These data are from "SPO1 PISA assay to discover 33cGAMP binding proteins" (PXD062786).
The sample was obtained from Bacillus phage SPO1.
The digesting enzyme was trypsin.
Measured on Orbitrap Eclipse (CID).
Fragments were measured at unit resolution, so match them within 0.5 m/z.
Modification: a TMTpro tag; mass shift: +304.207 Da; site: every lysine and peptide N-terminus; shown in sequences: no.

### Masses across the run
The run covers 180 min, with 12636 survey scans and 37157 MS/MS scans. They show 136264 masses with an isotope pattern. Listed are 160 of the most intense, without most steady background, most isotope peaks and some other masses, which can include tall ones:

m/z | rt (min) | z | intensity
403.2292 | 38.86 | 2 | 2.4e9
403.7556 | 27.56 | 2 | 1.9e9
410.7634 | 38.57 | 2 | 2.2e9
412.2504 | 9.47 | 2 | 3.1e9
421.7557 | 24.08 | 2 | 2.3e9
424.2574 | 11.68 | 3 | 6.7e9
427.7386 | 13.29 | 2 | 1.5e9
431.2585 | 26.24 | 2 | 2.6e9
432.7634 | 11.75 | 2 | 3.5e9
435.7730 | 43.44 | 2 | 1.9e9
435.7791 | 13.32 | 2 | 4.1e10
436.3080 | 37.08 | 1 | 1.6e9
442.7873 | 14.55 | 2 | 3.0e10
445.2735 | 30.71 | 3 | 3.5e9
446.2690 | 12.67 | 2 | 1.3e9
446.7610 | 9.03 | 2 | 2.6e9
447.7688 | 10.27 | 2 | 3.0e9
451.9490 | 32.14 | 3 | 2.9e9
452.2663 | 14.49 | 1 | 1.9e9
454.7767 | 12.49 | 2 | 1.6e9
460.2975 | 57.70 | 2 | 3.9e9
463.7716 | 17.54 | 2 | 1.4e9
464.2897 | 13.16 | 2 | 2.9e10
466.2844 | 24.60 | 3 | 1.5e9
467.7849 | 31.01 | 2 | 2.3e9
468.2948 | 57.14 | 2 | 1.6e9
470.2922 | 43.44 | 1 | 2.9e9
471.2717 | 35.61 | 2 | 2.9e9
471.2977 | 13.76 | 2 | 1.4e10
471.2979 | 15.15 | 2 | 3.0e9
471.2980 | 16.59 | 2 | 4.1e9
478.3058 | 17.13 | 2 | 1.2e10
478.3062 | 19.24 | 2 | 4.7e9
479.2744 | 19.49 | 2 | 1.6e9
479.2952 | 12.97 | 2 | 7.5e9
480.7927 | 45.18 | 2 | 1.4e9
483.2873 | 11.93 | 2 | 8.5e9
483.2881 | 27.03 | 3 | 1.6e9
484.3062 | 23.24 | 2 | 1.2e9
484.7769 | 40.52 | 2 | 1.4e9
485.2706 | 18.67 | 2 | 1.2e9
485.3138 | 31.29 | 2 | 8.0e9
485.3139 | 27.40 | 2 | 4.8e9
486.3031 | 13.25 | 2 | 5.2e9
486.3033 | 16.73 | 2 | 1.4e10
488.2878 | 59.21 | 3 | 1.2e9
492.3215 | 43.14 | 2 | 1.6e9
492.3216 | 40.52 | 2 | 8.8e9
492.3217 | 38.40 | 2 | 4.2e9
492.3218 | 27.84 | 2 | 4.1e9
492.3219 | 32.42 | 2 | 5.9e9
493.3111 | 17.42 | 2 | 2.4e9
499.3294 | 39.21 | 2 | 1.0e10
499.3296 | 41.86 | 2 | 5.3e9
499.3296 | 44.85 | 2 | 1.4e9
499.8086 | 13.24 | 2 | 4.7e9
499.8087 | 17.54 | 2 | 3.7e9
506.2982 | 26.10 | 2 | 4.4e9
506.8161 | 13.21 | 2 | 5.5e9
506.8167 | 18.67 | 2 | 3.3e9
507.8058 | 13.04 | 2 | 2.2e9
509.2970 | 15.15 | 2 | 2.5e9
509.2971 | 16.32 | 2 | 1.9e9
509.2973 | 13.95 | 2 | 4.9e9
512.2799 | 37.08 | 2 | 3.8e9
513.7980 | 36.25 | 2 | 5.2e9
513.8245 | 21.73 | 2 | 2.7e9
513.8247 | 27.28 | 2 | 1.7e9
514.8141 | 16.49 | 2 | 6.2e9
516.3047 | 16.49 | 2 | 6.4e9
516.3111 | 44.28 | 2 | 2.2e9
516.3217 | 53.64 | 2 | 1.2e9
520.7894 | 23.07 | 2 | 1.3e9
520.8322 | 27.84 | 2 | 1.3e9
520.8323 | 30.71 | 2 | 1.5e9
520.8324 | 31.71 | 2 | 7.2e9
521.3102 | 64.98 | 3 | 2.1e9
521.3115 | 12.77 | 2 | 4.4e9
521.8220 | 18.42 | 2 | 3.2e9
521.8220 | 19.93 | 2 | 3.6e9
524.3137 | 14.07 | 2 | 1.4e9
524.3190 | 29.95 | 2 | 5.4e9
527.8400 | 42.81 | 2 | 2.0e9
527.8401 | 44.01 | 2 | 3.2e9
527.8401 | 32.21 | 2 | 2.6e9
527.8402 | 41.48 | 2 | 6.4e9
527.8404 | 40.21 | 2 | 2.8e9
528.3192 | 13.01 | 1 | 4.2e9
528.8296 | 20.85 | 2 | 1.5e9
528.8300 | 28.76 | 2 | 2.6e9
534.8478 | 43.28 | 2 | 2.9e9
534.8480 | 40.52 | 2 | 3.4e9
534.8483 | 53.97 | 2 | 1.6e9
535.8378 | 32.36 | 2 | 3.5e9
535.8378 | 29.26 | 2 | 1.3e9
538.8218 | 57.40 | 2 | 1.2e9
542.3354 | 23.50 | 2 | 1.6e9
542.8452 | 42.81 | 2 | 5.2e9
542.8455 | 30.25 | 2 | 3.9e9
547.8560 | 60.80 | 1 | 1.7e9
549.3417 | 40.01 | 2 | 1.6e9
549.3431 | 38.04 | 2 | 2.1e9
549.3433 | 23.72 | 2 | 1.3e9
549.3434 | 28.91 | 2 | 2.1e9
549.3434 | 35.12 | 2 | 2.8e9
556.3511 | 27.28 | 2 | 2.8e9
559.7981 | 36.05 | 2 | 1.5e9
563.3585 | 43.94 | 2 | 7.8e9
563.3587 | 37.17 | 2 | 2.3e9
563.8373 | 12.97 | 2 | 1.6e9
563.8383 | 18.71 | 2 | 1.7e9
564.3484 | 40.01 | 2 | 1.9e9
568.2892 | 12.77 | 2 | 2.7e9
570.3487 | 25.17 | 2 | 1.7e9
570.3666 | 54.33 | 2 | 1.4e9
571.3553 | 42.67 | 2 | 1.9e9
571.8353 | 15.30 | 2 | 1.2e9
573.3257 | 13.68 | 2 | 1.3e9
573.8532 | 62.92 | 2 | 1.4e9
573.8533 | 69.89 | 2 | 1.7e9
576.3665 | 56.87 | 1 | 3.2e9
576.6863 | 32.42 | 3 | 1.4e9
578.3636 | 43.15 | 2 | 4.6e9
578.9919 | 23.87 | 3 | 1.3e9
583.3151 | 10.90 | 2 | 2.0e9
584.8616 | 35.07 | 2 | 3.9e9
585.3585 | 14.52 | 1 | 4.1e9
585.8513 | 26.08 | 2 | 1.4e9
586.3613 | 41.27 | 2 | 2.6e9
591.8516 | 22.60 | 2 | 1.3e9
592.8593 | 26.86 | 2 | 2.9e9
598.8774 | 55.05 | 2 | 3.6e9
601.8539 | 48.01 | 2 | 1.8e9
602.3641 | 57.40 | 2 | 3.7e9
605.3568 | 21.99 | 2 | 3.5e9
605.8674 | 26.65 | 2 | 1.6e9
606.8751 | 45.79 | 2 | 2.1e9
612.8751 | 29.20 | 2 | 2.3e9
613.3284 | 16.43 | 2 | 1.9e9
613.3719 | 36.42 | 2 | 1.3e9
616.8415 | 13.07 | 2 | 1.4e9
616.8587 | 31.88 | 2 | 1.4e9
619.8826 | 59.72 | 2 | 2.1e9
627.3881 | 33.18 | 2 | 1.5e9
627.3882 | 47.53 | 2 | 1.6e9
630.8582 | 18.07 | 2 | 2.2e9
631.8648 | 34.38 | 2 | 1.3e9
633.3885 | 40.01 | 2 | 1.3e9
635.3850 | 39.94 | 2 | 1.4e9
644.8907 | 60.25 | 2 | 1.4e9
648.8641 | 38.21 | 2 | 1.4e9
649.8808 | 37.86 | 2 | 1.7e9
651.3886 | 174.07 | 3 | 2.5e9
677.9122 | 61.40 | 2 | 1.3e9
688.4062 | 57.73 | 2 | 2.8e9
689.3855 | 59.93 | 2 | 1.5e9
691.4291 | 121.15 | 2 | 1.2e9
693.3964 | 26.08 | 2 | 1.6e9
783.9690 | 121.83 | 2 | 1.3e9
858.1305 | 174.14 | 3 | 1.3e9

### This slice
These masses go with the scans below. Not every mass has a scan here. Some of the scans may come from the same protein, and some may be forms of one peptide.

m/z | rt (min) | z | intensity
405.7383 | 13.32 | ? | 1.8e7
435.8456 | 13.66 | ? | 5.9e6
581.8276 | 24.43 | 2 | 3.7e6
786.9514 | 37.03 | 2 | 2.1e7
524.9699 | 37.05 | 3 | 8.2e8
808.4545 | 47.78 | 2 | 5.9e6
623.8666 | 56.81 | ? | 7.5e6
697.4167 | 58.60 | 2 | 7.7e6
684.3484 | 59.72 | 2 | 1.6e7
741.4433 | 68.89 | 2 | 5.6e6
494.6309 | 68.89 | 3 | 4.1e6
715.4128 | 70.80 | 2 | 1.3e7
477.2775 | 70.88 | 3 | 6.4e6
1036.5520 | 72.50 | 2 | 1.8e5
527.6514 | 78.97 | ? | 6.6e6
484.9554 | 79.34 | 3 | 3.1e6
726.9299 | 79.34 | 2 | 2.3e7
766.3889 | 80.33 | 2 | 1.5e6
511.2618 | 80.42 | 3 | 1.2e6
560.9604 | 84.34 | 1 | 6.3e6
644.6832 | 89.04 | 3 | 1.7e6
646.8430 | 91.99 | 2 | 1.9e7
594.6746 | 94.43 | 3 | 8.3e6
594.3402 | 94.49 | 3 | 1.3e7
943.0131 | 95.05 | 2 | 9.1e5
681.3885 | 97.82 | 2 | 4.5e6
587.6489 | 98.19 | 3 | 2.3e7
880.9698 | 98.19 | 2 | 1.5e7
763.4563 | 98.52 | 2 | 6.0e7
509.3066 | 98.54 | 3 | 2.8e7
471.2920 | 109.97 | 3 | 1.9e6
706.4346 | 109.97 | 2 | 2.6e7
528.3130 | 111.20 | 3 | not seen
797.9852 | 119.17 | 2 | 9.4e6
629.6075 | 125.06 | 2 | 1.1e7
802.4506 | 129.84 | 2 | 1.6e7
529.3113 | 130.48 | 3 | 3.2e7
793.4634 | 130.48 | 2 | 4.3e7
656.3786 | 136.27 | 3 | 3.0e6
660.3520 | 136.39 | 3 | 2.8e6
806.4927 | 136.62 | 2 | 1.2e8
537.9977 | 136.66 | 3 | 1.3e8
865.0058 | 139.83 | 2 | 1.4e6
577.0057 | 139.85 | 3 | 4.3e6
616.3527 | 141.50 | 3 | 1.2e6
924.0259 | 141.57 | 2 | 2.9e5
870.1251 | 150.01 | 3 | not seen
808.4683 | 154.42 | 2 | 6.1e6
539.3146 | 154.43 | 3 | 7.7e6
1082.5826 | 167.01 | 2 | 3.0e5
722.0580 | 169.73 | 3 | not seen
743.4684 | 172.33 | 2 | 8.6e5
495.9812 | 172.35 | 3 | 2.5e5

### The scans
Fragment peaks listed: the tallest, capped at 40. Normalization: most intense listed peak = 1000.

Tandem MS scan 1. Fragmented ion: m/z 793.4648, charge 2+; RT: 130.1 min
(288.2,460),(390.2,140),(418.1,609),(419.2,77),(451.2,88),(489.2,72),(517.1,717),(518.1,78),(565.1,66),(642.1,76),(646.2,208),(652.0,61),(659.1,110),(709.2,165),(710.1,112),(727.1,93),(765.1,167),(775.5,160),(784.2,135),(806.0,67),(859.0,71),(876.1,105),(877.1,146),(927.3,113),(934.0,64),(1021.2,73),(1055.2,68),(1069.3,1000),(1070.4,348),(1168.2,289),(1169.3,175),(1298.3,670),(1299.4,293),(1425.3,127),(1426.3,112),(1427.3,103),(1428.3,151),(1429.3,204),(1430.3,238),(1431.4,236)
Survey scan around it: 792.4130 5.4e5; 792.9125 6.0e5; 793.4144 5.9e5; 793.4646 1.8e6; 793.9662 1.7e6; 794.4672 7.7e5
Proposed sequence: LVPLAEQGADLR
P(correct): 98%
Next best: n/a
Peak labels: y2 at 288.2, a1 at 390.2, b1 at 418.1, b1 M+1 at 419.2, a2 at 489.2, b2 at 517.1, b2 M+1 at 518.1, y6-NH3 at 642.1, y6 at 659.1, b4-H2O at 709.2, b4 at 727.1, precursor-H2O²⁺ at 784.2, y8 at 859.0, b6 at 927.3, b7 at 1055.2, y10 at 1069.3, y10 M+1 at 1070.4, y11 at 1168.2, y11 M+1 at 1169.3, b10 at 1298.3, b10 M+1 at 1299.4

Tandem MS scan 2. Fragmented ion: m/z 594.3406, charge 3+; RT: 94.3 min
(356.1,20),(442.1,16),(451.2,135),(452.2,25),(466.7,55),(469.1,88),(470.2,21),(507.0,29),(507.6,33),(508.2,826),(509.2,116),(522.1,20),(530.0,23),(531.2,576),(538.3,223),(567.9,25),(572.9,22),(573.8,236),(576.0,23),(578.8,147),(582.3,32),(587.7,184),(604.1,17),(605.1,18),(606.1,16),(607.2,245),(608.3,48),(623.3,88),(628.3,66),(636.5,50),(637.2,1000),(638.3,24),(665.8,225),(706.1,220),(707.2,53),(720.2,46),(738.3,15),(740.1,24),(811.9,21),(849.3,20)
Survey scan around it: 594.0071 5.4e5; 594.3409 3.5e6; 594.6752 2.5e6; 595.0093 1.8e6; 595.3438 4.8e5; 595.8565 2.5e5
Proposed sequence: HYTPEELVGK
P(correct): 99%
Next best: n/a
Peak labels: b1 at 442.1, y1 at 451.2, y1 M+1 at 452.2, b5²⁺ at 466.7, y2 at 508.2, y2 M+1 at 509.2, b6²⁺ at 531.2, y7²⁺ at 538.3, b7-H2O²⁺ at 578.8, b7²⁺ at 587.7, y3 at 607.2, y3 M+1 at 608.3, b8²⁺ at 637.2, b9²⁺ at 665.8, b3 at 706.1, b3 M+1 at 707.2, y5 at 849.3

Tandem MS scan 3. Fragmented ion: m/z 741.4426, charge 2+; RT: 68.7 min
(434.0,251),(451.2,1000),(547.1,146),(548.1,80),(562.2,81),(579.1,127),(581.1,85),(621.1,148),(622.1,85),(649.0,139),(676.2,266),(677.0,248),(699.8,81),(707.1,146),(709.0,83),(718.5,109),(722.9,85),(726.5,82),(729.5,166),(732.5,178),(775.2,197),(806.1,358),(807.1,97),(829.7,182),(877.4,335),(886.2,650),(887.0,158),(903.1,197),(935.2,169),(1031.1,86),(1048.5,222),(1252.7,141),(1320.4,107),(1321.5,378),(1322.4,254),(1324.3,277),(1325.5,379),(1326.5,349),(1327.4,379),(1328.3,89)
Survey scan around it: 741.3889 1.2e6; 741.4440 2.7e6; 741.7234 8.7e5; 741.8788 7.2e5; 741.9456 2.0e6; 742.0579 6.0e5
Proposed sequence: ELEVQQK
P(correct): 99%
Next best: n/a
Peak labels: b1 at 434.0, y1 at 451.2, b2 at 547.1, y2-NH3 at 562.2, y2 at 579.1, b3 at 676.2, y3 at 707.1, precursor-H2O²⁺ at 732.5, b4 at 775.2, y4 at 806.1, y4 M+1 at 807.1, b5-NH3 at 886.2, b5 at 903.1, y5 at 935.2, y6 at 1048.5

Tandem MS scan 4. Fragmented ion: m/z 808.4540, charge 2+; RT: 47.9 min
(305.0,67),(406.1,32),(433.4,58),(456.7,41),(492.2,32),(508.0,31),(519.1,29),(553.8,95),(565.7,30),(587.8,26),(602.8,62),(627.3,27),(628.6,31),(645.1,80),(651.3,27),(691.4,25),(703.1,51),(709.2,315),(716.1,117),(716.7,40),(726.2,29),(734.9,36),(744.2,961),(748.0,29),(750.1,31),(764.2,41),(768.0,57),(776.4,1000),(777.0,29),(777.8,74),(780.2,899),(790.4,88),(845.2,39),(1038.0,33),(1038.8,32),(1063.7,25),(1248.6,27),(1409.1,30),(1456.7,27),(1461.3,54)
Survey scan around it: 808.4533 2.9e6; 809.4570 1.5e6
Proposed sequence: no confident match

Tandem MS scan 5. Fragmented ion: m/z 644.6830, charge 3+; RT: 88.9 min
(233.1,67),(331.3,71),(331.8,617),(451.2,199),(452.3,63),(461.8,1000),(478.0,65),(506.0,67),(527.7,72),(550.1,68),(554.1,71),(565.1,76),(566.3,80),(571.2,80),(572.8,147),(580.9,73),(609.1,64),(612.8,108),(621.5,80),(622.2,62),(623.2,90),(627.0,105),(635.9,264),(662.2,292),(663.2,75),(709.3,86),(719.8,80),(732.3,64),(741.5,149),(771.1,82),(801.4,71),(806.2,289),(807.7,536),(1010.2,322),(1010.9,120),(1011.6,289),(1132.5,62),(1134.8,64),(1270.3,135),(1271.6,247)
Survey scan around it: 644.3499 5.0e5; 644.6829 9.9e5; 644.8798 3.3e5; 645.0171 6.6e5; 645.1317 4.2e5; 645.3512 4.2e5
Proposed sequence: YINGEEPYPNK
P(correct): 99%
Next best: n/a
Peak labels: y3²⁺ at 331.8, y1 at 451.2, y1 M+1 at 452.3, y5²⁺ at 461.8, b7²⁺ at 554.1, y2 at 565.1, b8-H2O²⁺ or b8-NH3²⁺ at 627.0, b8²⁺ at 635.9, y3 at 662.2, y3 M+1 at 663.2, b10-H2O²⁺ at 732.3, b10²⁺ at 741.5, b6 at 1010.2, b8 at 1270.3

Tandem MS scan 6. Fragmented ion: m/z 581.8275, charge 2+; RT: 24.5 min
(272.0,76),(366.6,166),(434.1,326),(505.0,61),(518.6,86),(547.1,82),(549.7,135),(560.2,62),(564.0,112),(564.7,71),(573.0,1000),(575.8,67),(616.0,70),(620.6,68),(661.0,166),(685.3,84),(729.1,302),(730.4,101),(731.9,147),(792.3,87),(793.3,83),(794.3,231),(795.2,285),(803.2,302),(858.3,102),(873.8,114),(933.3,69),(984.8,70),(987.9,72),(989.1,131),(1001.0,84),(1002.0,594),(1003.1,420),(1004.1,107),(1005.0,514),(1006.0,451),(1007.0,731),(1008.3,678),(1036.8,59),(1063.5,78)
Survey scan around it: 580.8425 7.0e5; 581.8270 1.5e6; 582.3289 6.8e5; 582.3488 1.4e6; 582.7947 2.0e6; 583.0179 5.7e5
Proposed sequence: ELNAAANR
P(correct): 95%
Next best: n/a
Peak labels: y2-NH3 at 272.0, b1 at 434.1, b2 at 547.1, precursor-H2O²⁺ at 573.0, y6 at 616.0, b3 at 661.0, y7 at 729.1, b5 at 803.2

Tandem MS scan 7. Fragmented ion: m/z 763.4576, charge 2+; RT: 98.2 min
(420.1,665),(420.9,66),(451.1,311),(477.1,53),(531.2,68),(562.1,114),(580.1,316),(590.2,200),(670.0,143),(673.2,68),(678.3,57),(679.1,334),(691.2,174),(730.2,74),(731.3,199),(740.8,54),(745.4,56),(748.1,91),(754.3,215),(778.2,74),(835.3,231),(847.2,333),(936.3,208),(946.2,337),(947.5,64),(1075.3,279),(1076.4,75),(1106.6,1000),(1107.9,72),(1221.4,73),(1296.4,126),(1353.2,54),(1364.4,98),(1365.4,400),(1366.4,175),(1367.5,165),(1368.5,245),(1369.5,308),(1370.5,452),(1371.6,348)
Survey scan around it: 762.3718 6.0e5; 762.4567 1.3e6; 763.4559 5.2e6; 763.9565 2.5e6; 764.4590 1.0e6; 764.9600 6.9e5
Proposed sequence: N[+0.9840]GLTGVVEK
P(correct): 99%
Next best: n/a
Peak labels: b1 at 420.1, y1 at 451.1, b2 at 477.1, a3 or y2-H2O at 562.1, y2 at 580.1, b3 at 590.2, b4-H2O at 673.2, y3 at 679.1, b4 at 691.2, b5-H2O at 730.2, b5-NH3 at 731.3, b5 at 748.1, precursor-H2O²⁺ at 754.3, y4 at 778.2, y5 at 835.3, b6 at 847.2, y6 at 936.3, b7 at 946.2, b8 at 1075.3, b8 M+1 at 1076.4, y8 at 1106.6

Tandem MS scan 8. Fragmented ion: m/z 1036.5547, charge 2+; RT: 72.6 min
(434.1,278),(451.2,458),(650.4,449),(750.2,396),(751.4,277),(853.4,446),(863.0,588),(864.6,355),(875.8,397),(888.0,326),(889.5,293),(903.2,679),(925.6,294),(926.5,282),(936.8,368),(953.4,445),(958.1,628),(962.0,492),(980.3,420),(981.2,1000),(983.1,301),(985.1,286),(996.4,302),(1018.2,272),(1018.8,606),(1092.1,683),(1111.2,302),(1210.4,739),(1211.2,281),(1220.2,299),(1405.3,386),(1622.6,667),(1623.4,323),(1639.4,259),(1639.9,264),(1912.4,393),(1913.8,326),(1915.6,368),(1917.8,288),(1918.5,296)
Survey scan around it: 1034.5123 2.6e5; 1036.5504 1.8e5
Proposed sequence: ENTTIVEGAGETDK
P(correct): 98%
Next best: n/a
Peak labels: b1 at 434.1, y1 at 451.2, b4 at 750.2, y5 at 853.4, y7 at 981.2, b11 at 1405.3

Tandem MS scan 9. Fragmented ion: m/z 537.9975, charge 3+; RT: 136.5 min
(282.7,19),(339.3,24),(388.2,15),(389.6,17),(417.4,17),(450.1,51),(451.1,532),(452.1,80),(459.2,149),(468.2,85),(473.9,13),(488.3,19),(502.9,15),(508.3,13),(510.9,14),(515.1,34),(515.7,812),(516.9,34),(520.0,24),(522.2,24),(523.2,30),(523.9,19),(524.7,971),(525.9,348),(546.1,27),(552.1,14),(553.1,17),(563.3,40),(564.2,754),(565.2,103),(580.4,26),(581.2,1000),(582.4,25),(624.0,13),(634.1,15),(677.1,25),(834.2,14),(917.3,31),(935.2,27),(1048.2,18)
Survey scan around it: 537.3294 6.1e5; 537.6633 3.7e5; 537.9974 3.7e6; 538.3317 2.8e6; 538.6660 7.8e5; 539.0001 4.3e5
Proposed sequence: AEEISTLIK
P(correct): 99%
Next best: n/a
Peak labels: y3²⁺ at 339.3, y1 at 451.1, y1 M+1 at 452.1, b6-H2O²⁺ at 459.2, b6²⁺ at 468.2, b7-H2O²⁺ at 515.7, b7²⁺ at 524.7, y2-H2O at 546.1, y2 at 564.2, y2 M+1 at 565.2, b8²⁺ at 581.2, y3 at 677.1, b6-H2O at 917.3, b6 at 935.2

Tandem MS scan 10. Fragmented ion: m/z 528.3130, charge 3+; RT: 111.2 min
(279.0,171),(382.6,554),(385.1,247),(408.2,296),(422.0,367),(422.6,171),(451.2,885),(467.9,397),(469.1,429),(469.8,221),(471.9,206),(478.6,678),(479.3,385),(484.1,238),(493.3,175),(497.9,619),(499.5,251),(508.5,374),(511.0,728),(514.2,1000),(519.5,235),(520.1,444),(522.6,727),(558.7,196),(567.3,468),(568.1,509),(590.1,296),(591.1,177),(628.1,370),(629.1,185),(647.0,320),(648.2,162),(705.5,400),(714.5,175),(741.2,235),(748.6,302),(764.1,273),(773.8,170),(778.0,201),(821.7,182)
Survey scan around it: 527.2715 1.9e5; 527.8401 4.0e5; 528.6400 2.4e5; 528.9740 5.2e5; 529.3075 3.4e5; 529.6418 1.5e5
Proposed sequence: NGIGPVIDQPIR
P(correct): 70%
Next best: something unlisted 30%
Peak labels: y3 at 385.1, b6²⁺ at 422.0, b7²⁺ at 478.6, y9²⁺ at 497.9, precursor-H2O³⁺ at 522.6

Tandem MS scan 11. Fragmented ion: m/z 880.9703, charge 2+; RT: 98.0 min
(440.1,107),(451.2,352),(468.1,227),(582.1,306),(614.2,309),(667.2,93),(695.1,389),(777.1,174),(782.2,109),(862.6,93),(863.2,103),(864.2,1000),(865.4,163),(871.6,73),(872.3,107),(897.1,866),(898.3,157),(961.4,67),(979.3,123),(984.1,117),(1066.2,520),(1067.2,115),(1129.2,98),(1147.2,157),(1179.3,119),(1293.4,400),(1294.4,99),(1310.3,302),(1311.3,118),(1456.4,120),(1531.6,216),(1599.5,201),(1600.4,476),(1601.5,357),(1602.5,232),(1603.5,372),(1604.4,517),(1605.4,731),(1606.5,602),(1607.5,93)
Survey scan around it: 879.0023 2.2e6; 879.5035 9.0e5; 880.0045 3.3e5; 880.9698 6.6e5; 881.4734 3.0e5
Proposed sequence: YNISDSYYK
P(correct): 99%
Next best: n/a
Peak labels: a1 at 440.1, y1 at 451.2, b1 at 468.1, b2 at 582.1, y2 at 614.2, a3 at 667.2, b3 at 695.1, y3 at 777.1, b4 at 782.2, y4 at 864.2, y4 M+1 at 865.4, precursor-H2O²⁺ at 871.6, b5 at 897.1, b5 M+1 at 898.3, y5-H2O at 961.4, y5 at 979.3, b6 at 984.1, y6 at 1066.2, y6 M+1 at 1067.2, b7-H2O at 1129.2, b7 at 1147.2, y7 at 1179.3, y8 at 1293.4, y8 M+1 at 1294.4, b8 at 1310.3, b8 M+1 at 1311.3

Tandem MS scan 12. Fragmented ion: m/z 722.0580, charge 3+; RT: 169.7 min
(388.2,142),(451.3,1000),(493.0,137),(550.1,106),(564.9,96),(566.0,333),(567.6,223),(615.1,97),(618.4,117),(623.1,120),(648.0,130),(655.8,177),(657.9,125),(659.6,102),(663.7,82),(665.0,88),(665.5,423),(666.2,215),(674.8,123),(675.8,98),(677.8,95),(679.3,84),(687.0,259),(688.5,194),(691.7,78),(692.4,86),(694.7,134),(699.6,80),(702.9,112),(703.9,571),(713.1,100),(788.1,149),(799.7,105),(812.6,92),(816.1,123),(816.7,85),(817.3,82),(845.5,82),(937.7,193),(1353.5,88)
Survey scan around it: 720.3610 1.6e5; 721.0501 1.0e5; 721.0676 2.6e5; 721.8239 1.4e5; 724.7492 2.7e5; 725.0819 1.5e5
Proposed sequence: M[+15.9949]AVGLGADVTIIDLNADR
P(correct): 90%
Next best: n/a
Peak labels: b10²⁺ at 618.4, y11²⁺ at 623.1, b11-H2O²⁺ at 666.2, b11²⁺ at 674.8, b4 at 679.3, y13²⁺ at 687.0, y16-H2O²⁺ at 812.6, b14²⁺ at 845.5

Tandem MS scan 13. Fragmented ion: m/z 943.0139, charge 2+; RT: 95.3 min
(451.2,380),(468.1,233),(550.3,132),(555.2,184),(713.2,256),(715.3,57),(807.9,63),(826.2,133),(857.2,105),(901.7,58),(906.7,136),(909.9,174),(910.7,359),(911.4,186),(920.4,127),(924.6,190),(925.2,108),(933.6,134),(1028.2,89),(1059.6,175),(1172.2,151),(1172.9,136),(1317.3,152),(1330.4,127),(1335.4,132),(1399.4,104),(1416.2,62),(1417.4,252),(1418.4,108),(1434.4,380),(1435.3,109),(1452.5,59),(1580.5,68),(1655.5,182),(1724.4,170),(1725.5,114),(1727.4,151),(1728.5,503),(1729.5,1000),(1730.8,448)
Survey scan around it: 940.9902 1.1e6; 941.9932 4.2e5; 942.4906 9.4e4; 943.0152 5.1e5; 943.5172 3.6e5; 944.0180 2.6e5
Proposed sequence: YSGTLDSGSYVK
P(correct): 99%
Next best: n/a
Peak labels: y1 at 451.2, b1 at 468.1, y2 at 550.3, b2 at 555.2, b4 or y3 at 713.2, b5 at 826.2, y5 at 857.2, b7 at 1028.2, y7 at 1059.6, b9 or y8 at 1172.2, b10-H2O at 1317.3, y10 at 1330.4, b10 at 1335.4, y11-H2O at 1399.4, y11 at 1417.4, y11 M+1 at 1418.4, b11 at 1434.4, b11 M+1 at 1435.3

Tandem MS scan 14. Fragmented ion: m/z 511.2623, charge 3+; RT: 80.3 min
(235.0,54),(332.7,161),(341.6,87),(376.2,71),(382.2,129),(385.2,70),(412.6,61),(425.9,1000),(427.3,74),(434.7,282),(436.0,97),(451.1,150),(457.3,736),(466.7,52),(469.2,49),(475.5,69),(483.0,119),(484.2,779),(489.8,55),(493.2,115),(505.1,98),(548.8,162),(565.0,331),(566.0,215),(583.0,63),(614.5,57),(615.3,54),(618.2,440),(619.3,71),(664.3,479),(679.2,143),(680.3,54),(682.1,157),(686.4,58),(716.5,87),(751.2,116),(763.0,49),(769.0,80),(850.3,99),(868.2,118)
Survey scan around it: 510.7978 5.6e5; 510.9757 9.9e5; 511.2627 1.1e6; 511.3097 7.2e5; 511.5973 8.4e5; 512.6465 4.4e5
Proposed sequence: DYVSVVENM[+15.9949]R
P(correct): 99%
Next best: n/a
Peak labels: y5²⁺ at 332.7, b3²⁺ at 341.6, y6²⁺ at 382.2, y7²⁺ at 425.9, b5²⁺ at 434.7, y3 at 436.0, b6²⁺ at 484.2, precursor-H2O³⁺ at 505.1, b7²⁺ at 548.8, y4 at 565.0, b2 at 583.0, y5 at 664.3, b9²⁺ at 679.2, b3 at 682.1, b4-H2O at 751.2, y6 at 763.0, b4 at 769.0, y7 or b5-H2O at 850.3, b5 at 868.2

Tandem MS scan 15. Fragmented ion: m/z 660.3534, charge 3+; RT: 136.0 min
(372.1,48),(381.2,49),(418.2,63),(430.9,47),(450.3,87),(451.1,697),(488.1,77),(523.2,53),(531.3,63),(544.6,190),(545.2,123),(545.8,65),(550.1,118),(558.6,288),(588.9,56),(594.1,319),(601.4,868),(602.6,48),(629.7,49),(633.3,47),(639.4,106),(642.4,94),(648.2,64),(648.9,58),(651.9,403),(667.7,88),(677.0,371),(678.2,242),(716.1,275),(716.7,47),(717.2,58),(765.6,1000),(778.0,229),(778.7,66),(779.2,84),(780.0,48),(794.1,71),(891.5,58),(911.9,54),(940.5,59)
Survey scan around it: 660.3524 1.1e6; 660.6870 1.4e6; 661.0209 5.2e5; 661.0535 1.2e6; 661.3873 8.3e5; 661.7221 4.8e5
Proposed sequence: QQTVVDLLTPEEM[+15.9949]R
P(correct): 90%
Next best: n/a
Peak labels: y3 at 451.1, b7²⁺ at 544.6, b8²⁺ at 601.4, b9²⁺ at 651.9, y5 at 677.0, y6 at 778.0

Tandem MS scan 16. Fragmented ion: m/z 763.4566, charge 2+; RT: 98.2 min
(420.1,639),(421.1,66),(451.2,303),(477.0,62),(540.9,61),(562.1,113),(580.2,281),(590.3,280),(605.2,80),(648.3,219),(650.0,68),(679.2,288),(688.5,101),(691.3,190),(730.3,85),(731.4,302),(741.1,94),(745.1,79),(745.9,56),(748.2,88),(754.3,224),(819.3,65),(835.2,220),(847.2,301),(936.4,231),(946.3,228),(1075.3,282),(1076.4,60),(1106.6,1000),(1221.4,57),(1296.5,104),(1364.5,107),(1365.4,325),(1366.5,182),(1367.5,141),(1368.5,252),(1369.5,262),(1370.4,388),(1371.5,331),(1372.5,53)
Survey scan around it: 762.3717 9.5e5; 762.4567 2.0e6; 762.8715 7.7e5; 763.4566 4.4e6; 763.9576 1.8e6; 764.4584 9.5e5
The same precursor as scan 7 and at about the same time. Shared peaks include scan 7's b7, b8, y1, y2, y3, y5, y6 and y8.
Proposed sequence: N[+0.9840]GLTGVVEK
P(correct): 99%
Next best: n/a
Peak labels: b1 at 420.1, b1 M+1 at 421.1, y1 at 451.2, b2 at 477.0, a3 or y2-H2O at 562.1, y2 at 580.2, b3 at 590.3, y3 at 679.2, b4 at 691.3, b5-H2O at 730.3, b5 at 748.2, precursor-H2O²⁺ at 754.3, a6 at 819.3, y5 at 835.2, b6 at 847.2, y6 at 936.4, b7 at 946.3, b8 at 1075.3, b8 M+1 at 1076.4, y8 at 1106.6

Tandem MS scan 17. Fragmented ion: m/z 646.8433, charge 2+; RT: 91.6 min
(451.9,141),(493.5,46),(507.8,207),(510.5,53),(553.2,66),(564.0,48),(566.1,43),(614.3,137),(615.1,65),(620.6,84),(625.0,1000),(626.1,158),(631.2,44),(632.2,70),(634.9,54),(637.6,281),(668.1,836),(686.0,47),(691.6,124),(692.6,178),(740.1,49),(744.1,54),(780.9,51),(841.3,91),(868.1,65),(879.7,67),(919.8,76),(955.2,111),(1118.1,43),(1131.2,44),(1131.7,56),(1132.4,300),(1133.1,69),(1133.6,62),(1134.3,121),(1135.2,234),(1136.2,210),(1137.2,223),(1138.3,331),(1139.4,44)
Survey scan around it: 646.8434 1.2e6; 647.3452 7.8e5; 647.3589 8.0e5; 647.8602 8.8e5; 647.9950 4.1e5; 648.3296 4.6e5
Proposed sequence: FTDISSYR
P(correct): 95%
Next best: n/a
Peak labels: b1 at 451.9, b2 at 553.2, y5 at 625.0, y5 M+1 at 626.1, precursor-H2O²⁺ at 637.6, b3 at 668.1, y6 at 740.1, y7 at 841.3, b5 at 868.1, b6 at 955.2

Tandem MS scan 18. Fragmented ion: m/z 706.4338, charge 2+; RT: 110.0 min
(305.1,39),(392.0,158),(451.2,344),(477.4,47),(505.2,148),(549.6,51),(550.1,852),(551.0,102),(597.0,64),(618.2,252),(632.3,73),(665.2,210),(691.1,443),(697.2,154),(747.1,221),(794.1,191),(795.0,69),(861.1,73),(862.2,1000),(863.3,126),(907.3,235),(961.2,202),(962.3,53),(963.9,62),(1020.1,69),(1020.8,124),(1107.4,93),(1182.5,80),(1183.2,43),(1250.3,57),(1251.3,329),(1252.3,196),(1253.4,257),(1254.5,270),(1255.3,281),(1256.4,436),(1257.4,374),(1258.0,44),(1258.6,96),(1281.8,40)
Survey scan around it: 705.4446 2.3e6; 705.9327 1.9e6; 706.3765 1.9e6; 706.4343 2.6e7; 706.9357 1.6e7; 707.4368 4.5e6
Proposed sequence: SIIEDVK
P(correct): 99%
Next best: n/a
Peak labels: b1 at 392.0, y1 at 451.2, b2 at 505.2, y2 at 550.1, y2 M+1 at 551.0, b3 at 618.2, y3 at 665.2, precursor-H2O²⁺ at 697.2, b4 at 747.1, y4 at 794.1, y4 M+1 at 795.0, b5 at 862.2, b5 M+1 at 863.3, y5 at 907.3, b6 at 961.2, b6 M+1 at 962.3

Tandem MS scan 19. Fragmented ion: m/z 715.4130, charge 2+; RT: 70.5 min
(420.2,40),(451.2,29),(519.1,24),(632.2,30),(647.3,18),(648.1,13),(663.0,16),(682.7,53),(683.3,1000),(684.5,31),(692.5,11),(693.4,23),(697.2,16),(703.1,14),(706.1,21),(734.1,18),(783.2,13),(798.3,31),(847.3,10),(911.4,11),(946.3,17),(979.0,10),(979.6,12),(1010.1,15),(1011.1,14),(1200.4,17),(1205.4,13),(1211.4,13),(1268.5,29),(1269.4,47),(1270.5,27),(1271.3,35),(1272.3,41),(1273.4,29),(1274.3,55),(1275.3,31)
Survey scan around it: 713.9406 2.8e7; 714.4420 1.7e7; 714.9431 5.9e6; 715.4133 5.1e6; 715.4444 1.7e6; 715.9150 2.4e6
Proposed sequence: DVIAM[+15.9949]EK
P(correct): 90%
Next best: n/a
Peak labels: b1 at 420.2, y1 at 451.2, b2 at 519.1, b3 at 632.2, y4 at 798.3

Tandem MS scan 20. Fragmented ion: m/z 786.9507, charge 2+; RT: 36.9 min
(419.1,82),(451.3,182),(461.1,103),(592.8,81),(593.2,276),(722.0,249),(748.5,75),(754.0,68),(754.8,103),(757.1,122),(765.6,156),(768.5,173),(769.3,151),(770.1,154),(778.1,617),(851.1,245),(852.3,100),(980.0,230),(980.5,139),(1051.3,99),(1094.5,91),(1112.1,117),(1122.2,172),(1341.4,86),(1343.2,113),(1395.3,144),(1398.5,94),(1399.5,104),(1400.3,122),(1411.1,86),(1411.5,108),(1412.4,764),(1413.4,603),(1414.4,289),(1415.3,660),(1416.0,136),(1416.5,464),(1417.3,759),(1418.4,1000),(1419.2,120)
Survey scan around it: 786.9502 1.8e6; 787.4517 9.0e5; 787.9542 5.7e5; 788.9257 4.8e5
Proposed sequence: RFNEEAAK
P(correct): 99%
Next best: n/a
Peak labels: b1 at 461.1, y3 at 593.2, b3 or y4 at 722.0, precursor-H2O²⁺ at 778.1, y5 or b4 at 851.1, b5 at 980.0, b6 at 1051.3, b7 at 1122.2

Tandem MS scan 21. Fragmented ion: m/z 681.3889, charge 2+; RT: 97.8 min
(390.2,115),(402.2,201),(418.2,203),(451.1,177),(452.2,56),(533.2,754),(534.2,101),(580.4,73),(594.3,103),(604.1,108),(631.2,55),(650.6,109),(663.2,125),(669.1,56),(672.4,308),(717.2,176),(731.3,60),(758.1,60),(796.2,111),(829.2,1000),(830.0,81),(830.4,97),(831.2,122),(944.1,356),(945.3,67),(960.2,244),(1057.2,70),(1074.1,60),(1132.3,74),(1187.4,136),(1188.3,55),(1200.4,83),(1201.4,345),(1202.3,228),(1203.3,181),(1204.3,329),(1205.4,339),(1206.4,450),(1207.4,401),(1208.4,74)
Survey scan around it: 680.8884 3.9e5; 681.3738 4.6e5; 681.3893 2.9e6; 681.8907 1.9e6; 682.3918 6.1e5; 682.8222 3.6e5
Proposed sequence: IDALNENLR
P(correct): 99%
Next best: n/a
Peak labels: a1 at 390.2, y3 at 402.2, b1 at 418.2, b2 at 533.2, b2 M+1 at 534.2, b3 at 604.1, precursor-H2O²⁺ at 672.4, b4 at 717.2, y6 at 758.1, y7 at 829.2, b5 at 831.2, y8 at 944.1, b6 at 960.2, b7-NH3 at 1057.2, b7 at 1074.1, b8 at 1187.4, b8 M+1 at 1188.3

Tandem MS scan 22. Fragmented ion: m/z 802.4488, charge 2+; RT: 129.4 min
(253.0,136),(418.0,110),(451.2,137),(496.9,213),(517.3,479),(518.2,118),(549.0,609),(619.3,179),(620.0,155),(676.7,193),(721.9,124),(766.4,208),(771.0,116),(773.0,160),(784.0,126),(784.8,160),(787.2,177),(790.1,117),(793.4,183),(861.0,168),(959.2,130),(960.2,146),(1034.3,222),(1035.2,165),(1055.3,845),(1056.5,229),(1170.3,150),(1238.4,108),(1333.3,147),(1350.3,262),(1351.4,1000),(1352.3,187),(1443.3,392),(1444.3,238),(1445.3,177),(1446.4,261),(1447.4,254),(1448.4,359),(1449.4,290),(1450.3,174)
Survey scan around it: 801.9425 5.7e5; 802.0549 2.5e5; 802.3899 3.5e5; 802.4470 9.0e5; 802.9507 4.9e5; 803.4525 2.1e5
Proposed sequence: EDGSVNLSLLPR
P(correct): 60%
Next best: something unlisted 40%
Peak labels: b2 at 549.0, precursor-H2O²⁺ at 793.4, y10 at 1055.3, y10 M+1 at 1056.5

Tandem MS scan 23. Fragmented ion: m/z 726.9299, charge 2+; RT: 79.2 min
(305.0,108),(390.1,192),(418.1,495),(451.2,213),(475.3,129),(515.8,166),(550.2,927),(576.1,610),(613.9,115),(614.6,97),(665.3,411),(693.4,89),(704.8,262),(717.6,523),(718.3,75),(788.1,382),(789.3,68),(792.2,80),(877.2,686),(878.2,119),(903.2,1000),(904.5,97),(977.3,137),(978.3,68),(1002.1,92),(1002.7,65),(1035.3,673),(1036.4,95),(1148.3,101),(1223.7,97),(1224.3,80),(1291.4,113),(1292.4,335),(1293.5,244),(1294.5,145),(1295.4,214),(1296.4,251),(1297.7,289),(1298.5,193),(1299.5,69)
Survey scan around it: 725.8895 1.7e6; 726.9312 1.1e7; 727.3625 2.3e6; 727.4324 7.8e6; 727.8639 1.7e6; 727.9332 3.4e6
Proposed sequence: IGTPDDVK
P(correct): 99%
Next best: n/a
Peak labels: a1 at 390.1, b1 at 418.1, y1 at 451.2, b2 at 475.3, y2 at 550.2, b3 at 576.1, y3 at 665.3, precursor-H2O²⁺ at 717.6, b5 at 788.1, b5 M+1 at 789.3, y5 at 877.2, y5 M+1 at 878.2, b6 at 903.2, y7 at 1035.3, y7 M+1 at 1036.4

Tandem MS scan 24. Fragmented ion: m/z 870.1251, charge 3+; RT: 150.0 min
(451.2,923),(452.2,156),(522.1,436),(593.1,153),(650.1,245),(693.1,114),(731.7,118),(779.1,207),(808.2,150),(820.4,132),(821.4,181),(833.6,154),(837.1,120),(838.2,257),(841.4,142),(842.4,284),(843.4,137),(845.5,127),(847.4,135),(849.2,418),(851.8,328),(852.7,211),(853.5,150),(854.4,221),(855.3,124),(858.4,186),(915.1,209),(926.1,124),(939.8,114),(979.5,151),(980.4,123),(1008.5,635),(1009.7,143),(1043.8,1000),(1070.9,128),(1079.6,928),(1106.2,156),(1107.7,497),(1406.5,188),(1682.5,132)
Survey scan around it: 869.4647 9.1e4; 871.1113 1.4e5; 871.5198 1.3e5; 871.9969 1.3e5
Proposed sequence: IVTASGEDVTELYM[+15.9949]EGAAK
P(correct): 90%
Next best: n/a
Peak labels: y1 at 451.2, y1 M+1 at 452.2, y2 at 522.1, y3 at 593.1, y4 at 650.1, y5 at 779.1, b13²⁺ at 842.4, b14²⁺ at 915.1, y6 at 926.1, b16²⁺ at 1008.5, b17²⁺ at 1043.8, b18²⁺ at 1079.6, b11 at 1406.5, b13 at 1682.5

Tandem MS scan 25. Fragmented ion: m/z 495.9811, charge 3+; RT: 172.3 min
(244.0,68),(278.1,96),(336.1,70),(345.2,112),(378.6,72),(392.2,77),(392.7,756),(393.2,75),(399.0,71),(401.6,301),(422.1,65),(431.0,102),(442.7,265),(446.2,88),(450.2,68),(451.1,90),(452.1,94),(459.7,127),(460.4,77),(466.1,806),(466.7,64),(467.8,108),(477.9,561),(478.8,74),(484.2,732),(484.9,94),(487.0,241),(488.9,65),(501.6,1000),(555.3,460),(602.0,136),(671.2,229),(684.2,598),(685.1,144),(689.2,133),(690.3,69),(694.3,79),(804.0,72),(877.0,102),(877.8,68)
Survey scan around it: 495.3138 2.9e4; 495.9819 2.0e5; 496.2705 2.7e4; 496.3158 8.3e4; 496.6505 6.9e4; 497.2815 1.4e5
Proposed sequence: AILSLEAPVLR
P(correct): 99%
Next best: n/a
Peak labels: y5²⁺ at 278.1, b4²⁺ at 345.2, b5-H2O²⁺ at 392.7, y7²⁺ at 399.0, b5²⁺ at 401.6, y8²⁺ at 442.7, b6²⁺ or y4-H2O at 466.1, y4 at 484.2, b2 at 488.9, b7²⁺ at 501.6, y5 at 555.3, b3 at 602.0, b4-H2O at 671.2, y6 at 684.2, y6 M+1 at 685.1, b4 at 689.2, b4 M+1 at 690.3

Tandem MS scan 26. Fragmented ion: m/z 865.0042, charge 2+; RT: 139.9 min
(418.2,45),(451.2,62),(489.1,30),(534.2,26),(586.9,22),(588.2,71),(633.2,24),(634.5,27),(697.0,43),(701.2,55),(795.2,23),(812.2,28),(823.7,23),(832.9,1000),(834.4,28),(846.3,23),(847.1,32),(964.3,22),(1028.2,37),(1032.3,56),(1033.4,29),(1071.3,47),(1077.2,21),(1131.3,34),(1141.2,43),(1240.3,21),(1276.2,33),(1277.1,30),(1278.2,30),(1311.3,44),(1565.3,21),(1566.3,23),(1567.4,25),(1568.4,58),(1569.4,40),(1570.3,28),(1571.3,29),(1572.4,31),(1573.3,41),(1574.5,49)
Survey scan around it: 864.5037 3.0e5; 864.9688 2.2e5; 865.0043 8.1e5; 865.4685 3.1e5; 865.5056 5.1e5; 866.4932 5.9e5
Proposed sequence: LAVLSEDVM[+15.9949]K
P(correct): 99%
Next best: n/a
Peak labels: y1 at 451.2, b2 at 489.1, b3 at 588.2, y3 at 697.0, b4 at 701.2, y4-NH3 at 795.2, y4 at 812.2, y6 at 1028.2, b7 at 1032.3, b7 M+1 at 1033.4, b8 at 1131.3, y7 at 1141.2, y8 at 1240.3, y9 at 1311.3

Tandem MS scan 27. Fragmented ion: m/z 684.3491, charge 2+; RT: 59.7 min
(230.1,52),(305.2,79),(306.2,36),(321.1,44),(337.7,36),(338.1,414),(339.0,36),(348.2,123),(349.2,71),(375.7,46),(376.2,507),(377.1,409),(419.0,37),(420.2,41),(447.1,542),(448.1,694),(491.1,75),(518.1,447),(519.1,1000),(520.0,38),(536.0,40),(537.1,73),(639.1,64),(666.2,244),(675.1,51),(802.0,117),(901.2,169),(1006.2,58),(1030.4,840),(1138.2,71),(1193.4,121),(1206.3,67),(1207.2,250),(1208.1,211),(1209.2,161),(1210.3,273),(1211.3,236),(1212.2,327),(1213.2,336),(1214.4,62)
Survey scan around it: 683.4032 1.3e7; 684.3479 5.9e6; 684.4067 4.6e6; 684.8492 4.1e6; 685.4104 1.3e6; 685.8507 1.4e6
Proposed sequence: GGGYYVEYR
P(correct): 99%
Next best: n/a
Peak labels: y2-NH3 at 321.1, y2 at 338.1, b2 at 419.0, y6²⁺ at 447.1, a3 at 448.1, b4 at 639.1, b5 at 802.0, b6 at 901.2, y8 at 1006.2, b7 at 1030.4, b8 at 1193.4

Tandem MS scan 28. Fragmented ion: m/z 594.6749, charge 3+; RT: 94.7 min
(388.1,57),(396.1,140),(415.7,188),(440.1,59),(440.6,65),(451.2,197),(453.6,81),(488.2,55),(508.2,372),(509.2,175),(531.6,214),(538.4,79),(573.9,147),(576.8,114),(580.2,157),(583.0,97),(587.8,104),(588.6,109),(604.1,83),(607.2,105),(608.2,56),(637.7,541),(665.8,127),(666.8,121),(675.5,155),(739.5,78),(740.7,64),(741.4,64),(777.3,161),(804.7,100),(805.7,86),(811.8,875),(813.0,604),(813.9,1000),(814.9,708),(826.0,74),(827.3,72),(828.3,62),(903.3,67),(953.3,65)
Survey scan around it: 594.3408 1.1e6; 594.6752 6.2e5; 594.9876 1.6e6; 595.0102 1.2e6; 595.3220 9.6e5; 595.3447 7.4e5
Proposed sequence: HYTPEELVGK with an M+1 precursor
P(correct): 98%
Next best: n/a
Peak labels: y1 at 451.2, y2 at 508.2, b6²⁺ at 531.6, y7²⁺ at 538.4, b7²⁺ at 587.8, y3 at 607.2, y3 M+1 at 608.2, b8²⁺ at 637.7, b9²⁺ at 665.8

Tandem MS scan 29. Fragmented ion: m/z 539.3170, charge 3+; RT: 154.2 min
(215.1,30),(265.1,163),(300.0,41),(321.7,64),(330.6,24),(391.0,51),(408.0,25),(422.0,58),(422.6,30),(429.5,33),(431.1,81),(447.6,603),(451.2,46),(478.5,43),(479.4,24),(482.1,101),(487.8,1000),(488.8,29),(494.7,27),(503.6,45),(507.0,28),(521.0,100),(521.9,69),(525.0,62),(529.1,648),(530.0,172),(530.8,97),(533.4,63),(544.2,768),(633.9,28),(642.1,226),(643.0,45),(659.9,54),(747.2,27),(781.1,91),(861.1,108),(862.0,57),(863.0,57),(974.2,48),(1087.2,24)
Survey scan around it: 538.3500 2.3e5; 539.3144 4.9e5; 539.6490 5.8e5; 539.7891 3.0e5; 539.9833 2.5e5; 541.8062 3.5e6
Proposed sequence: IEISNLLPEQR
P(correct): 95%
Next best: n/a
Peak labels: y4²⁺ at 265.1, b5-H2O²⁺ at 422.0, b5²⁺ at 431.1, b6²⁺ at 487.8, y4 at 529.1, y4 M+1 at 530.0, b7²⁺ at 544.2, y5 at 642.1, y5 M+1 at 643.0, b3 at 659.9, b4 at 747.2, b5 at 861.1, b5 M+1 at 862.0, b6 at 974.2, b7 at 1087.2

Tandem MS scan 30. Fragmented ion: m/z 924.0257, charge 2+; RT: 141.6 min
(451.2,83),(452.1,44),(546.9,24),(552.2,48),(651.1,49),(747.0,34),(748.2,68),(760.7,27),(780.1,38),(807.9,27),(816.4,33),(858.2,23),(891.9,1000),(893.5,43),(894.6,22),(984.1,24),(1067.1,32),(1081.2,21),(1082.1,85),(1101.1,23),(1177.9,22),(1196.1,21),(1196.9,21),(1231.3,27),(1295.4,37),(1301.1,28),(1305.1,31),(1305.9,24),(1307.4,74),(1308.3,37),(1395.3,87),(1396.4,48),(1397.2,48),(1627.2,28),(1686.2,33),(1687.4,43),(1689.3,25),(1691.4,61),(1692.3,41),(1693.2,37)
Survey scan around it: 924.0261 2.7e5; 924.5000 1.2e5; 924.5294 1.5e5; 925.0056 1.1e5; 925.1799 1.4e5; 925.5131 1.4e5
Proposed sequence: M[+15.9949]PEYLIEVTK
P(correct): 99%
Next best: n/a
Peak labels: y1 at 451.2, y2 at 552.2, y3 at 651.1, y4 at 780.1, y5 at 893.5, y5 M+1 at 894.6, b6 at 1067.1, b8 at 1295.4, y9 at 1395.3

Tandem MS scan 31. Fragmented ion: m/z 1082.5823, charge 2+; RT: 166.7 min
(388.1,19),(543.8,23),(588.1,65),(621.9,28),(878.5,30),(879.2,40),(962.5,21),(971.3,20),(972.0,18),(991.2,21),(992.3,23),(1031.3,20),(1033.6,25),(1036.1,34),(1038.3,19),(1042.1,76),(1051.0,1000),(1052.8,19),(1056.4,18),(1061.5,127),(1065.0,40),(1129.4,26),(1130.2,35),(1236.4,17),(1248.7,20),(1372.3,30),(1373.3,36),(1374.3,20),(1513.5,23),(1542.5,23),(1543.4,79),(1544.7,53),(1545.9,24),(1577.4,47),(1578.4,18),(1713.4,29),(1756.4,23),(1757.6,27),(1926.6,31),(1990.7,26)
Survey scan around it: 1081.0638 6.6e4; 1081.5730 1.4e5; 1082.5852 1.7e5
Proposed sequence: M[+15.9949]AVGLGADVTIIDLNADR
P(correct): 90%
Next best: n/a
Peak labels: y5 at 588.1, b3 at 621.9, y10 at 1129.4, y15 at 1542.5

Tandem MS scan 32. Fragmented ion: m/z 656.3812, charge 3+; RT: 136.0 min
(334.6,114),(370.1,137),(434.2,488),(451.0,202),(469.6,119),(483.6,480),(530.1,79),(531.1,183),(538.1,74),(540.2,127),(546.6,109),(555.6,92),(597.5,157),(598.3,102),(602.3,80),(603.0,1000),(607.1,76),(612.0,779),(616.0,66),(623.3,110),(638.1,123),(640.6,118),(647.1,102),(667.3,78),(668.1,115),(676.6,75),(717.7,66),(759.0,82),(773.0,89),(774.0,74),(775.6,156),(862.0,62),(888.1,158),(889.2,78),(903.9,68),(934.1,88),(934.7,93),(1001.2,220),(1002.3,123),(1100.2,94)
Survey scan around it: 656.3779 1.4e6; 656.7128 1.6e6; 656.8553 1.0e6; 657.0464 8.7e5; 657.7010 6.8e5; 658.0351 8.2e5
Proposed sequence: LIHAQVLDNELIER
P(correct): 99%
Next best: n/a
Peak labels: b3²⁺ at 334.6, b4²⁺ at 370.1, b5²⁺ at 434.2, b6²⁺ at 483.6, y4 at 530.1, b2 at 531.1, b7²⁺ at 540.2, b8²⁺ at 597.5, b3 at 668.1, y6 at 773.0, b11²⁺ or y13²⁺ at 775.6, y7 at 888.1, y7 M+1 at 889.2, y8 at 1001.2, y8 M+1 at 1002.3, y9 at 1100.2

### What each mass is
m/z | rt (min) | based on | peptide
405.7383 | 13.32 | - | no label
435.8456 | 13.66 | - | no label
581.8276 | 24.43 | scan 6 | ELNAAANR
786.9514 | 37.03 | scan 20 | RFNEEAAK
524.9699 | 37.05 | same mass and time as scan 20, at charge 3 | RFNEEAAK
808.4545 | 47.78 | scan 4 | no label
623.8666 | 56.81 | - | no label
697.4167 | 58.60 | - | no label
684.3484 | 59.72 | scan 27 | GGGYYVEYR
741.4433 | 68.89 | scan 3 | ELEVQQK
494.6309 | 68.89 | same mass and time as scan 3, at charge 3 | ELEVQQK
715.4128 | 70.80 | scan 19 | DVIAM[+15.9949]EK
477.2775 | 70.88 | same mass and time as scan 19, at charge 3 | DVIAM[+15.9949]EK
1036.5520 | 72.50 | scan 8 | ENTTIVEGAGETDK
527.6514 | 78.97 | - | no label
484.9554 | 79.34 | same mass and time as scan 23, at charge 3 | IGTPDDVK
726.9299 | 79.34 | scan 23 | IGTPDDVK
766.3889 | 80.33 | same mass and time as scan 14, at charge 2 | DYVSVVENM[+15.9949]R
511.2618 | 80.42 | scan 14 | DYVSVVENM[+15.9949]R
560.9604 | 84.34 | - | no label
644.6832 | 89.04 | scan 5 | YINGEEPYPNK
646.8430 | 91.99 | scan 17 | FTDISSYR
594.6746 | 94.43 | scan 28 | HYTPEELVGK with an M+1 precursor
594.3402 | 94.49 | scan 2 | HYTPEELVGK
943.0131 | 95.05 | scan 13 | YSGTLDSGSYVK
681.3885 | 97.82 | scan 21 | IDALNENLR
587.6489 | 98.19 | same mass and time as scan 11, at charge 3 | YNISDSYYK
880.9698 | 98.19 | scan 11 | YNISDSYYK
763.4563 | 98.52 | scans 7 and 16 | N[+0.9840]GLTGVVEK
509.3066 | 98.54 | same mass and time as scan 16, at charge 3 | N[+0.9840]GLTGVVEK
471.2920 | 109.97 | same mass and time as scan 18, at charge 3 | SIIEDVK
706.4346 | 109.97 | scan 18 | SIIEDVK
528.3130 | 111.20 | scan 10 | NGIGPVIDQPIR (uncertain)
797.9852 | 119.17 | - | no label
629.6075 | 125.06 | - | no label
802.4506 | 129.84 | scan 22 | EDGSVNLSLLPR (uncertain)
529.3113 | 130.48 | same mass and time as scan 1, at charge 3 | LVPLAEQGADLR
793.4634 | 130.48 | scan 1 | LVPLAEQGADLR
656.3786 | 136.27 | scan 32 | LIHAQVLDNELIER
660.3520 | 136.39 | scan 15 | QQTVVDLLTPEEM[+15.9949]R
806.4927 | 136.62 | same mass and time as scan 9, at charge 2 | AEEISTLIK
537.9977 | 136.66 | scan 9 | AEEISTLIK
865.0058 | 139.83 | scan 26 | LAVLSEDVM[+15.9949]K
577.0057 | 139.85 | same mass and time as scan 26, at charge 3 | LAVLSEDVM[+15.9949]K
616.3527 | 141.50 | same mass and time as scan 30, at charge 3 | M[+15.9949]PEYLIEVTK
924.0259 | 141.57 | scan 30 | M[+15.9949]PEYLIEVTK
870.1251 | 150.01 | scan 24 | IVTASGEDVTELYM[+15.9949]EGAAK
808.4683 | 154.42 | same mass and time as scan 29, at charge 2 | IEISNLLPEQR
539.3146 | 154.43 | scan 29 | IEISNLLPEQR
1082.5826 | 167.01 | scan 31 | M[+15.9949]AVGLGADVTIIDLNADR
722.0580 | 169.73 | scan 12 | M[+15.9949]AVGLGADVTIIDLNADR
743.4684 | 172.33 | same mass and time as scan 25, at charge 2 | AILSLEAPVLR
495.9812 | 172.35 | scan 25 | AILSLEAPVLR